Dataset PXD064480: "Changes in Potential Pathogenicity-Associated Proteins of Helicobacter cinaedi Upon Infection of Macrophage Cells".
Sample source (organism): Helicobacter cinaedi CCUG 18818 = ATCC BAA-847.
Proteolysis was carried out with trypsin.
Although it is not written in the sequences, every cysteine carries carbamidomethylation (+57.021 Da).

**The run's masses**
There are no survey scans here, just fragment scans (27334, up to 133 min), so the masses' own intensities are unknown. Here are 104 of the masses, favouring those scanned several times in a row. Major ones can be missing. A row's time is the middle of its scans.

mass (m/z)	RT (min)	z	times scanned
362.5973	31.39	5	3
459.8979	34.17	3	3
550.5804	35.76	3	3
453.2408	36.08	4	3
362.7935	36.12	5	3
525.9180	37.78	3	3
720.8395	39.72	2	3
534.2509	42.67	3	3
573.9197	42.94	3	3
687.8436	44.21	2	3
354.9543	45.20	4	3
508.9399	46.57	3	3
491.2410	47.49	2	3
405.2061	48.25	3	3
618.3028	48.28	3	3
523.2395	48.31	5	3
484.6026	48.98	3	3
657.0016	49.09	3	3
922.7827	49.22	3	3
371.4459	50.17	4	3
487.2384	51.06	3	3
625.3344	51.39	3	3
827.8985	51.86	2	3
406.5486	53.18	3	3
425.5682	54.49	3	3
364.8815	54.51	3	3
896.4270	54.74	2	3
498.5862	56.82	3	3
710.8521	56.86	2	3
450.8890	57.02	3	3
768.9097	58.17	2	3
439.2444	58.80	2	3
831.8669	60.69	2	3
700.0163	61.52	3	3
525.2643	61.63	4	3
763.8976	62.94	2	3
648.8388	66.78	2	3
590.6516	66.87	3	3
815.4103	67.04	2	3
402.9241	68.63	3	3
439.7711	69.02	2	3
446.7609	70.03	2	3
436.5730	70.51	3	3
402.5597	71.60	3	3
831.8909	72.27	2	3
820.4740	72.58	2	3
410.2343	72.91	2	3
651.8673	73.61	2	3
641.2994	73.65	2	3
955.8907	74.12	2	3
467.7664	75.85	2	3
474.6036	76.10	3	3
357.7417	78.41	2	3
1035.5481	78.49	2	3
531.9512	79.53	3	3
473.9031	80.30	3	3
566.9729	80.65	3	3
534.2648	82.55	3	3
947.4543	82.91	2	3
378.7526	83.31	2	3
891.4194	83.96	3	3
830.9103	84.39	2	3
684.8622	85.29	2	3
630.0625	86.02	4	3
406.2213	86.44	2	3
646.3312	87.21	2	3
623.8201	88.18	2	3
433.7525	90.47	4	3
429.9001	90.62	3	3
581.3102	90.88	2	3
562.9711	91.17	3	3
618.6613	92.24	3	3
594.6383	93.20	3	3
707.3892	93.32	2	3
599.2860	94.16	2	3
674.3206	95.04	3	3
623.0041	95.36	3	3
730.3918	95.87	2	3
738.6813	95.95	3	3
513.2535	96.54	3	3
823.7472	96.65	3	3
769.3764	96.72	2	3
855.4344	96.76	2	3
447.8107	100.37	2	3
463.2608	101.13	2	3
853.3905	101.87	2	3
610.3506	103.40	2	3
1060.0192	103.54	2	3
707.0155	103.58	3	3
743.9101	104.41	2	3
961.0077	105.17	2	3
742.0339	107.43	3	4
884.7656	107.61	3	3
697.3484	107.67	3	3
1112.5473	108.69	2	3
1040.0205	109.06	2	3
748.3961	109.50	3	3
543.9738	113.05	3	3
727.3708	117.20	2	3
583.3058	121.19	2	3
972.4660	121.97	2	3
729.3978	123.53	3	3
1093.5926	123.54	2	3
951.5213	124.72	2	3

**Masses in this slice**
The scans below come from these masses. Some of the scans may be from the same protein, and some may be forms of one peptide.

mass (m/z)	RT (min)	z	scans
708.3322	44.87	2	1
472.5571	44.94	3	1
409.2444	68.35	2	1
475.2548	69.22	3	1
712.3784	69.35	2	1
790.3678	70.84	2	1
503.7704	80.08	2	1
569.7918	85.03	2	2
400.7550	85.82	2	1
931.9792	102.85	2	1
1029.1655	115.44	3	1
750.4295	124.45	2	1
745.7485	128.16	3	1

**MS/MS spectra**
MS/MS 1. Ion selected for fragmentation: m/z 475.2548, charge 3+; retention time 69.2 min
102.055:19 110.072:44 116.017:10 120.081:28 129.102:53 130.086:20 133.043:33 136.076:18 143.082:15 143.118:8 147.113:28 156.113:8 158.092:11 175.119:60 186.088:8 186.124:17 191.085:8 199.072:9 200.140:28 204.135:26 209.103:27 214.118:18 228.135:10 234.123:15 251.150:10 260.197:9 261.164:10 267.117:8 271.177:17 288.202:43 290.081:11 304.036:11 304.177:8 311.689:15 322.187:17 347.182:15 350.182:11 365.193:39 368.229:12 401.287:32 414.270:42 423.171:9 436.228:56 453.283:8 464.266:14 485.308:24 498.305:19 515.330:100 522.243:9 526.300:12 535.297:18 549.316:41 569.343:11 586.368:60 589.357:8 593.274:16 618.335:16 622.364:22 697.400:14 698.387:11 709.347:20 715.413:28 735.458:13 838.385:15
Matched peaks:
y4	515.330
y1	175.119
y5	586.368
b4	436.228
Imm-H	110.072
y2	288.202
b5	549.316
b3	365.193
Imm-C(cam)	133.043
y3	401.287
y6	715.413
a2	200.140
internal HA	209.103
b6	709.347
Imm-E	102.055
y4-NH3	498.305
internal IHA	322.187
y2-NH3	271.177
b7	838.385
b3-H2O	347.182
y6-H2O	697.400
y5-NH3	569.343
y6-NH3	698.387
internal CE	290.081
y1-NH3	158.092
b2	228.135
internal IH	251.150
internal AN	186.088
Leading candidate: NIHALCEANILR
Reliability: 99%
Source protein: Peroxide stress regulator (HCBAA847_0182, A0AAI8QFZ8)

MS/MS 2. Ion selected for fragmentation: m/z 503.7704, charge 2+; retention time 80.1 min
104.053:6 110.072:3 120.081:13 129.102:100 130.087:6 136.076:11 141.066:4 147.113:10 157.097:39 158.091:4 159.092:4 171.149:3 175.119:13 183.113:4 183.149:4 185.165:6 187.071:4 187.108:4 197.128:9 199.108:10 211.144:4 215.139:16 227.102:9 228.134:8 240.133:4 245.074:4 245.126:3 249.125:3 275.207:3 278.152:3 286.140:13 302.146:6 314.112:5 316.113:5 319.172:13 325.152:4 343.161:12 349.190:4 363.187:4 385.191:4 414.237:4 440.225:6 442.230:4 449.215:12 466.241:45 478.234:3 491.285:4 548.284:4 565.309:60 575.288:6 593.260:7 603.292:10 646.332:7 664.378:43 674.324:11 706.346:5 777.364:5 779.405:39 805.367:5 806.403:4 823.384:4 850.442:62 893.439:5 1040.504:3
Matched peaks:
a2	129.102
y8	850.442
y5	565.309
y4	466.241
y6	664.378
y7	779.405
b2	157.097
y3	319.172
Imm-F	120.081
y1	175.119
internal VAD	286.140
b4	343.161
y4-NH3	449.215
b3	228.134
y3-NH3	302.146
y1-NH3	158.091
b5	442.230
b4-H2O	325.152
internal AD	187.071
a5	414.237
y5-NH3	548.284
y2-NH3	245.126
Leading candidate: GVADVVFGSR
Reliability: 99%
Source protein: Glycosyltransferase (HCBAA847_1935, A0AAI8MP47)
Apparently also in the isolation window: DRPAYAMIDEAMK (3+, m/z 504.24): y1 147.113, y2 278.152, y3 349.190, b4 440.225, y4 478.234, y5 593.260, b5 603.292, b6 674.324, y6 706.346, b7 805.367

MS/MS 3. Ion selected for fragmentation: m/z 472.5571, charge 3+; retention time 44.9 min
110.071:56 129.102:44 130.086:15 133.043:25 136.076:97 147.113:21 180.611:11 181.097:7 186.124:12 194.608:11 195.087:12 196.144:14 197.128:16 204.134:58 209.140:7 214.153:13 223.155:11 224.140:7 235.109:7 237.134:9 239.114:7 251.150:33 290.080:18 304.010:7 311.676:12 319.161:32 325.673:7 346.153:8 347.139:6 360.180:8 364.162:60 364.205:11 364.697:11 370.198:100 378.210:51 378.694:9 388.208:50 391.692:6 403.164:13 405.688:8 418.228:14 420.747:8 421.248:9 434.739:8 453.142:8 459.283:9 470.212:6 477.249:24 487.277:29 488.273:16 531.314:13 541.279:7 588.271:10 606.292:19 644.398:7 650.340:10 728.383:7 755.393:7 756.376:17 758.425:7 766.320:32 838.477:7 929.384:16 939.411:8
Matched peaks:
b3-H2O	370.198
Imm-Y	136.076
y3	364.162
y2	204.134
Imm-H	110.071
b3	388.208
y1-H2O	129.102
b2	251.150
y6	766.320
b4	487.277
Imm-C(cam)	133.043
y4	477.249
y1	147.113
y5	606.292
internal CE	290.080
y7	929.384
y1-NH3	130.086
internal CEI	403.164
y2-H2O	186.124
b3(2+)	194.608
a2	223.155
b5	650.340
internal HV	237.134
a4	459.283
y3-H2O	346.153
internal YCE	453.142
b6(2+)	405.688
b7	939.411
internal HV-CO	209.140
b5(2+)	325.673
b7(2+)	470.212
y3-NH3	347.139
Leading candidate: HLHVYCEICGK
Reliability: 99%
Source protein: Peroxide stress regulator (HCBAA847_0182, A0AAI8QFZ8)

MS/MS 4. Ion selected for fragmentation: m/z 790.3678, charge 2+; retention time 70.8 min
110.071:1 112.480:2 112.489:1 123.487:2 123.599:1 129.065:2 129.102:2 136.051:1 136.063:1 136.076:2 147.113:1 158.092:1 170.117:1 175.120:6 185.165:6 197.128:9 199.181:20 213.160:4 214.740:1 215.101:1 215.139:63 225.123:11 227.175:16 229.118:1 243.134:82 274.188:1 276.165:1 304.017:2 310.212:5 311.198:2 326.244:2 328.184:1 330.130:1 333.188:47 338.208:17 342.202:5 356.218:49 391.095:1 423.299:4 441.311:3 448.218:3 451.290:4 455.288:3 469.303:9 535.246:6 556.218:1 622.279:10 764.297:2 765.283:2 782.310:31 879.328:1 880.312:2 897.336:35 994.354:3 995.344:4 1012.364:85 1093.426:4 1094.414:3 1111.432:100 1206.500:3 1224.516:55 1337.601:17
Matched peaks:
y10	1111.432
y9	1012.364
b2	243.134
a2	215.139
y11	1224.516
b3	356.218
y3	333.188
y8	897.336
y7	782.310
internal II-CO	199.181
b3-H2O	338.208
y12	1337.601
internal II	227.175
b2-H2O	225.123
y6	622.279
b4	469.303
internal IV-CO	185.165
y5	535.246
y1	175.120
y10-H2O	1093.426
b4-H2O	451.290
y9-NH3	995.344
internal IV	213.160
y9-H2O	994.354
a4	441.311
y4	448.218
y10-NH3	1094.414
y11-H2O	1206.500
y7-NH3	765.283
internal IIV	326.244
y8-NH3	880.312
y7-H2O	764.297
y8-H2O	879.328
y10(2+)	556.218
y2	276.165
internal VDD	330.130
internal IVD	328.184
internal DDC	391.095
y1-NH3	158.092
internal VD	215.101
Leading candidate: EIIIVDDCSSDGTR
Reliability: 99%
Source protein: Glycosyltransferase (HCBAA847_1935, A0AAI8MP47)

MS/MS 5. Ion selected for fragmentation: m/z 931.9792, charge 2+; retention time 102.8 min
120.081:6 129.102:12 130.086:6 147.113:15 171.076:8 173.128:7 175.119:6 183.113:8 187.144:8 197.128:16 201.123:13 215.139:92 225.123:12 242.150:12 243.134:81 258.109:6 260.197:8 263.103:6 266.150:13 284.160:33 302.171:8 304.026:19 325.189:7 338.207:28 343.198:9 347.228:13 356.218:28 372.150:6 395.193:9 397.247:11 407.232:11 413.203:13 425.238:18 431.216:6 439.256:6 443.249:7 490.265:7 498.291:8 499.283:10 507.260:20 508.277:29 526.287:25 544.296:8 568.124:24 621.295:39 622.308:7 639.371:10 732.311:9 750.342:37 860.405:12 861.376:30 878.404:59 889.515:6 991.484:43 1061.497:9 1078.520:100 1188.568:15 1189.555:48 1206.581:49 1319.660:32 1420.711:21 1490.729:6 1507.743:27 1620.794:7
Matched peaks:
y9	1078.520
a2	215.139
b2	243.134
y7	878.404
y10	1206.581
y10-NH3	1189.555
y8	991.484
y5	621.295
y6	750.342
internal LST-H2O	284.160
y11	1319.660
y7-NH3	861.376
b3-H2O	338.207
b3	356.218
y13	1507.743
b5-H2O	526.287
y12	1420.711
y4	507.260
b4-H2O	425.238
y1	147.113
y10-H2O	1188.568
internal LS	201.123
y3	347.228
y1-H2O	129.102
internal LQ	242.150
b2-H2O	225.123
b6-H2O	639.371
y9-NH3	1061.497
internal TLQ	343.198
b5	544.296
internal LST	302.171
y2	260.197
internal LS-H2O	183.113
b4	443.249
internal TLQ-H2O	325.189
internal LS-CO	173.128
y1-NH3	130.086
internal QEN	372.150
internal QE	258.109
y13-NH3	1490.729
Leading candidate: EILSTLQSIQENCSIK
Reliability: 99%
Source protein: Glycosyltransferase (HCBAA847_1935, A0AAI8MP47)

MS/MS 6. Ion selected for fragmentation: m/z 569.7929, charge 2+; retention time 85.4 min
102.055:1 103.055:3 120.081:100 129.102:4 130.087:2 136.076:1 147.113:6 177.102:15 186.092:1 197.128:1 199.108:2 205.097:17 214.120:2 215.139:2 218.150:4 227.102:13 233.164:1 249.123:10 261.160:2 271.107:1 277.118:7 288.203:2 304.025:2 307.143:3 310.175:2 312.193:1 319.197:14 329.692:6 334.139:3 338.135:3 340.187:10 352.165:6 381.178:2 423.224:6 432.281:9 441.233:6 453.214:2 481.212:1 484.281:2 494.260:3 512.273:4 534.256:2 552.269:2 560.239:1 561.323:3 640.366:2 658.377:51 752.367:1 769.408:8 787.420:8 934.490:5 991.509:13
Matched peaks:
Imm-F	120.081
y6	658.377
b2	205.097
a2	177.102
y3	319.197
y9	991.509
internal EP	227.102
internal FE-CO	249.123
internal PEI	340.187
y4	432.281
y7-H2O	769.408
y7	787.420
internal FE	277.118
y6(2+)	329.692
b3	352.165
y1	147.113
internal PEIT	441.233
y8	934.490
y2	218.150
y1-H2O	129.102
internal PEITA	512.273
internal GFE	334.139
y5	561.323
y6-H2O	640.366
internal EP-CO	199.108
y1-NH3	130.087
a4	453.214
internal IT	215.139
Imm-E	102.055
internal IT-H2O	197.128
b4	481.212
Leading candidate: FGFEPEITAK
Reliability: 99%
Source protein: Glycosyltransferase (HCBAA847_1935, A0AAI8MP47)

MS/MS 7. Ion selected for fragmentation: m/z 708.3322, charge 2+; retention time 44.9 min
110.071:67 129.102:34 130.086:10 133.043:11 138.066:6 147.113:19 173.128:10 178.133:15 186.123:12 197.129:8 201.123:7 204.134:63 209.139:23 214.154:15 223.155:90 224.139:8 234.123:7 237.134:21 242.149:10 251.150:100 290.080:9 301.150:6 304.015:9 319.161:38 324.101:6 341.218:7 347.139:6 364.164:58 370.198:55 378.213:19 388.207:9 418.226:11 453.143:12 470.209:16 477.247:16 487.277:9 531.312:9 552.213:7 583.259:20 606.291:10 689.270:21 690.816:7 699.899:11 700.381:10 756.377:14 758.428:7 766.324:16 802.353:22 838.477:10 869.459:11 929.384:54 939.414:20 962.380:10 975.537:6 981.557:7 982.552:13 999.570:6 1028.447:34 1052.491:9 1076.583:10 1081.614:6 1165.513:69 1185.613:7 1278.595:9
The same neutral mass as scan 3, at another charge and at about the same time. The peaks in common include that scan's b7(2+), y1, y2, y3, y4, y5, y6 and y7.
Matched peaks:
b2	251.150
a2	223.155
y9	1165.513
Imm-H	110.071
y2	204.134
y3	364.164
b3-H2O	370.198
y7	929.384
y8	1028.447
y1-H2O	129.102
internal HV-CO	209.139
internal HV	237.134
y9(2+)	583.259
b7	939.414
y1	147.113
y4	477.247
b7(2+)	470.209
y6	766.324
y2-H2O	186.123
internal YCE	453.143
Imm-C(cam)	133.043
y5	606.291
y1-NH3	130.086
b3	388.207
b4	487.277
y10	1278.595
b8	1052.491
internal CE	290.080
internal VYCE	552.213
internal YC	324.101
y3-NH3	347.139
Leading candidate: HLHVYCEICGK
Reliability: 99%
Source protein: Peroxide stress regulator (HCBAA847_0182, A0AAI8QFZ8)

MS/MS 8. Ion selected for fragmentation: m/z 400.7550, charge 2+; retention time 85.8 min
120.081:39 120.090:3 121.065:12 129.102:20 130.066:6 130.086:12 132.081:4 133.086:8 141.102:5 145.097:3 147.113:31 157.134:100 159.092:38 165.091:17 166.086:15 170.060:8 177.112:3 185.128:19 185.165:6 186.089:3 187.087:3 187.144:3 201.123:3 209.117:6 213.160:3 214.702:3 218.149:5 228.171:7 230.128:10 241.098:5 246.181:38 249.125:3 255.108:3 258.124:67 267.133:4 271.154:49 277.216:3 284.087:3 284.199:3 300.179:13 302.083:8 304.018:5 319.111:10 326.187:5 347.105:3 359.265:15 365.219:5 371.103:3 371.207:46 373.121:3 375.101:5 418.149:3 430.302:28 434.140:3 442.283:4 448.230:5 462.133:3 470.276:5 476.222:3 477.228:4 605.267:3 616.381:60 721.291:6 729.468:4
Matched peaks:
a2	157.134
internal WA	258.124
y5	616.381
b3	371.207
Imm-W	159.092
y2	246.181
y1	147.113
y4	430.302
y1-H2O	129.102
b2	185.128
y3	359.265
y5-NH3(2+)	300.179
y1-NH3	130.086
internal WA-CO	230.128
y2-H2O	228.171
internal IV-CO	185.165
internal WAIV	470.276
y6	729.468
internal IV	213.160
internal AIV	284.199
Leading candidate: ALWAIVK
Reliability: 99%
Source protein: Glycosyltransferase (HCBAA847_1935, A0AAI8MP47)

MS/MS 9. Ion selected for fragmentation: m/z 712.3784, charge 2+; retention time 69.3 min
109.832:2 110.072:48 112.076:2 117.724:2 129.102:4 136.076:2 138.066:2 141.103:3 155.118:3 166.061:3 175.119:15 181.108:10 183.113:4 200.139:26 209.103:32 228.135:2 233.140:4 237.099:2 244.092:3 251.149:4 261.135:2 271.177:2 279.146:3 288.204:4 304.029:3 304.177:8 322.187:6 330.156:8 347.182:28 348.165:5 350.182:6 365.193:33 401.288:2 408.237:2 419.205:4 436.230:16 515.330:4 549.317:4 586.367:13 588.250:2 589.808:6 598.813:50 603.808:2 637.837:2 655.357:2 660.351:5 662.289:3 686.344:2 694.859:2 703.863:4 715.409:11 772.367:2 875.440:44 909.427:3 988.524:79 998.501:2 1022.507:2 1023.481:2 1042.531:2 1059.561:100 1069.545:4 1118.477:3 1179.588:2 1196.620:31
The same neutral mass as scan 1, in a different charge state and at about the same time. Shared peaks include that scan's b4, b5, y1, y2, y3, y4, y5 and y6.
Matched peaks:
y9	1059.561
y8	988.524
y10(2+)	598.813
Imm-H	110.072
y7	875.440
b3	365.193
internal HA	209.103
y10	1196.620
b3-H2O	347.182
a2	200.139
b4	436.230
y1	175.119
y5	586.367
y6	715.409
internal HA-CO	181.108
internal IHA	322.187
y10-H2O(2+)	589.808
b3-NH3	348.165
y4	515.330
internal IH	251.149
b5	549.317
precursor-NH3(2+)	703.863
y2	288.204
b4-NH3	419.205
b8	909.427
b2	228.135
y2-NH3	271.177
y10-NH3	1179.588
y11(2+)	655.357
a4	408.237
y9-NH3	1042.531
y3	401.288
Leading candidate: NIHALCEANILR
Reliability: 99%
Source protein: Peroxide stress regulator (HCBAA847_0182, A0AAI8QFZ8)

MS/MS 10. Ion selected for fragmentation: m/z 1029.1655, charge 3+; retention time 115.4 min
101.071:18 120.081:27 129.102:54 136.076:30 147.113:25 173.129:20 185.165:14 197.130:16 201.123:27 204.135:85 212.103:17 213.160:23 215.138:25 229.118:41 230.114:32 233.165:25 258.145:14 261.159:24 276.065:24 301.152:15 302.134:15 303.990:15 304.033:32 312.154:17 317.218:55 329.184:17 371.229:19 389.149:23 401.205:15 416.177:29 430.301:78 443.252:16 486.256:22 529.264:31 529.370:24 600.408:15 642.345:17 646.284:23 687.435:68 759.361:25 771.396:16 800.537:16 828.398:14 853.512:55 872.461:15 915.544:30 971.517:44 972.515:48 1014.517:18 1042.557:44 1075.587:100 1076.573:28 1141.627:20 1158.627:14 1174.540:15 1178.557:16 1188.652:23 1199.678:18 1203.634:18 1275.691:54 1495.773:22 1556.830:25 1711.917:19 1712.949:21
Matched peaks:
y10	1075.587
y2	204.135
y4	430.301
y7	687.435
y3	317.218
y1-H2O	129.102
y12	1275.691
b2	229.118
internal TQ	230.114
b5	529.264
Imm-Y	136.076
y9	915.544
internal DTQA	416.177
a2	201.123
y1	147.113
internal DC	276.065
y5	529.370
internal VL	213.160
y11	1188.652
internal ICD	389.149
internal LEKD	486.256
y14	1495.773
internal LEK	371.229
b9	1014.517
Imm-Q	101.071
internal TQ-H2O	212.103
b3-H2O	312.154
b6	642.345
y8	800.537
b7	771.396
internal TQA	301.152
b10	1174.540
y6	600.408
internal EK	258.145
internal VL-CO	185.165
Leading candidate: LDTQALEKDCSQNSGYSICDISAVLIGK
Reliability: 99%
Source protein: Peroxide stress regulator (HCBAA847_0182, A0AAI8QFZ8)

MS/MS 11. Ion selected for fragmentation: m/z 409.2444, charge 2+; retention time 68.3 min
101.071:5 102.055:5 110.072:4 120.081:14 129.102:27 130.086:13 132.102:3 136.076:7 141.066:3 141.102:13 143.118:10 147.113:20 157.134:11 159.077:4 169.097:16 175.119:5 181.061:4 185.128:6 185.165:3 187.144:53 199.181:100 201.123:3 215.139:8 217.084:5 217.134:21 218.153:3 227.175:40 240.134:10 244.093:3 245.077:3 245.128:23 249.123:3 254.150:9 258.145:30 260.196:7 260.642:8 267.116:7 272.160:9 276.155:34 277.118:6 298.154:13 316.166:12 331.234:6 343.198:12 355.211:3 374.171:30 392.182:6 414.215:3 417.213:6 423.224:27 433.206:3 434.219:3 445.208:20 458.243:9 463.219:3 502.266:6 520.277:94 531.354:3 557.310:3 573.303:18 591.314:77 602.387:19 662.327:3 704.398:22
Matched peaks:
a2	199.181
y4	520.277
y5	591.314
b2	227.175
y2	276.155
y2-H2O	258.145
internal PFE	374.171
y1-H2O	129.102
y3	423.224
internal PF	245.128
y6	704.398
internal PF-CO	217.134
y1	147.113
internal APFE	445.208
y5-H2O	573.303
internal AP	169.097
Imm-F	120.081
y1-NH3	130.086
internal AP-CO	141.102
internal APF	316.166
internal LA-CO	157.134
y4(2+)	260.642
internal LA	185.128
internal FE	277.118
y4-H2O	502.266
Imm-E	102.055
internal FE-CO	249.123
Leading candidate: LLAPFEK
Reliability: 99%
Source protein: Glycosyltransferase (HCBAA847_1935, A0AAI8MP47)

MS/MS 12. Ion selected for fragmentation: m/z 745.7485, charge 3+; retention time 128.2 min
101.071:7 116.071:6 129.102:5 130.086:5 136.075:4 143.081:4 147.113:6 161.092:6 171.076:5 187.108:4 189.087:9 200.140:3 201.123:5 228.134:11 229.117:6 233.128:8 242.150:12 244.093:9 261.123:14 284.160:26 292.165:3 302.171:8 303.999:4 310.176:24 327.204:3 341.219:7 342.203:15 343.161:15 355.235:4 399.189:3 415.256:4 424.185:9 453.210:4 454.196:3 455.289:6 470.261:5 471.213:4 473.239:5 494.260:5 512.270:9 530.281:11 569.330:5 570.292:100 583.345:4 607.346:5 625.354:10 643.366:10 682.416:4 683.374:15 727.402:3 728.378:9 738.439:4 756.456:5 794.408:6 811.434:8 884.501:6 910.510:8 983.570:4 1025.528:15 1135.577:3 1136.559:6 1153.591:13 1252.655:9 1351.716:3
Matched peaks:
y4	570.292
b3-H2O	284.160
y2	310.176
internal ILD	342.203
internal VQD	343.161
y5	683.374
y8	1025.528
internal PY	261.123
y9	1153.591
internal LQ	242.150
b5	530.281
internal QV	228.134
b6-H2O	625.354
b6	643.366
internal PYY	424.185
b2	189.087
b5-H2O	512.270
y10	1252.655
internal QD	244.093
y6	811.434
internal PY-CO	233.128
b3	302.171
y7	910.510
Imm-Q	101.071
internal LQV	341.219
y1	147.113
internal LD	229.117
a2	161.092
y9-NH3	1136.559
internal ILDI	455.289
y6-NH3	794.408
b8	884.501
y3	473.239
y1-H2O	129.102
internal LD-CO	201.123
y1-NH3	130.086
b7	756.456
b2-H2O	171.076
internal DILQ	470.261
b7-H2O	738.439
Imm-Y	136.075
internal ILQ	355.235
b4	415.256
b9	983.570
internal QV-CO	200.140
internal QVV	327.204
y9-H2O	1135.577
y2-H2O	292.165
y11	1351.716
Leading candidate: STILDILQVVQDVQIPYYK
Reliability: 99%
Source protein: Glycosyltransferase (HCBAA847_1935, A0AAI8MP47)

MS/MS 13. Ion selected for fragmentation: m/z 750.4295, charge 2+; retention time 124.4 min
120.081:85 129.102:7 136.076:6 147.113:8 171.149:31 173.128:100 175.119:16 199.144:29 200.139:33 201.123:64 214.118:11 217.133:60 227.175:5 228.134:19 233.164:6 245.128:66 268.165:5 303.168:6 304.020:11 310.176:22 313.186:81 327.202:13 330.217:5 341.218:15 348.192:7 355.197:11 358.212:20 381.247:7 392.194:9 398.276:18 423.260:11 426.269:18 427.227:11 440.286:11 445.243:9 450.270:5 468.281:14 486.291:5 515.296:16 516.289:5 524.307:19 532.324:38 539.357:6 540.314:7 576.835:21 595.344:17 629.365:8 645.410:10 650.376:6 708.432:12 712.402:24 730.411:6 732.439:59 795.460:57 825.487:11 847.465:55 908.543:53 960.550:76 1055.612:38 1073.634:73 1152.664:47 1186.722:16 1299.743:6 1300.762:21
Matched peaks:
a2	173.128
Imm-F	120.081
b2	201.123
y7	795.460
y8	908.543
y10	1152.664
y9	1055.612
y2	310.176
y10(2+)	576.835
internal IFP	358.212
y4	524.307
y5	595.344
y6	708.432
y3	423.260
b4	445.243
internal FPF	392.194
y1	147.113
internal PFISLA	629.365
b3	348.192
y1-H2O	129.102
Imm-Y	136.076
y11(2+)	650.376
y11	1299.743
Leading candidate: SIFPFISLATIYK
Reliability: 99%
Source protein: Peroxide stress regulator (HCBAA847_0182, A0AAI8QFZ8)

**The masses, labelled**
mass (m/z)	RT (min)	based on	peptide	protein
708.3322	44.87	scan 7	HLHVYCEICGK	Peroxide stress regulator (A0AAI8QFZ8)
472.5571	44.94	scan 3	HLHVYCEICGK	Peroxide stress regulator (A0AAI8QFZ8)
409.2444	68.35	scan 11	LLAPFEK	Glycosyltransferase (A0AAI8MP47)
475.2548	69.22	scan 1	NIHALCEANILR	Peroxide stress regulator (A0AAI8QFZ8)
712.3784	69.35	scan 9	NIHALCEANILR	Peroxide stress regulator (A0AAI8QFZ8)
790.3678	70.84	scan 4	EIIIVDDCSSDGTR	Glycosyltransferase (A0AAI8MP47)
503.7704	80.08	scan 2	GVADVVFGSR	Glycosyltransferase (A0AAI8MP47)
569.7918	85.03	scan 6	FGFEPEITAK	Glycosyltransferase (A0AAI8MP47)
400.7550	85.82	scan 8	ALWAIVK	Glycosyltransferase (A0AAI8MP47)
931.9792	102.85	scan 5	EILSTLQSIQENCSIK	Glycosyltransferase (A0AAI8MP47)
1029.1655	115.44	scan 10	LDTQALEKDCSQNSGYSICDISAVLIGK	Peroxide stress regulator (A0AAI8QFZ8)
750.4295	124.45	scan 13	SIFPFISLATIYK	Peroxide stress regulator (A0AAI8QFZ8)
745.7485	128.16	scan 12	STILDILQVVQDVQIPYYK	Glycosyltransferase (A0AAI8MP47)

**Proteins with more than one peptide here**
- Scans 1, 3, 7, 9, 10 and 13: 4 peptides of Peroxide stress regulator (HCBAA847_0182, A0AAI8QFZ8). These scans cover residues 43-67, 85-95 and 101-128 of its 140 residues.
- Scans 2, 4, 5, 6, 8, 11 and 12: 7 peptides of Glycosyltransferase (HCBAA847_1935, A0AAI8MP47). These scans cover residues 37-85, 128-144, 202-211 and 246-252 of its 257 residues.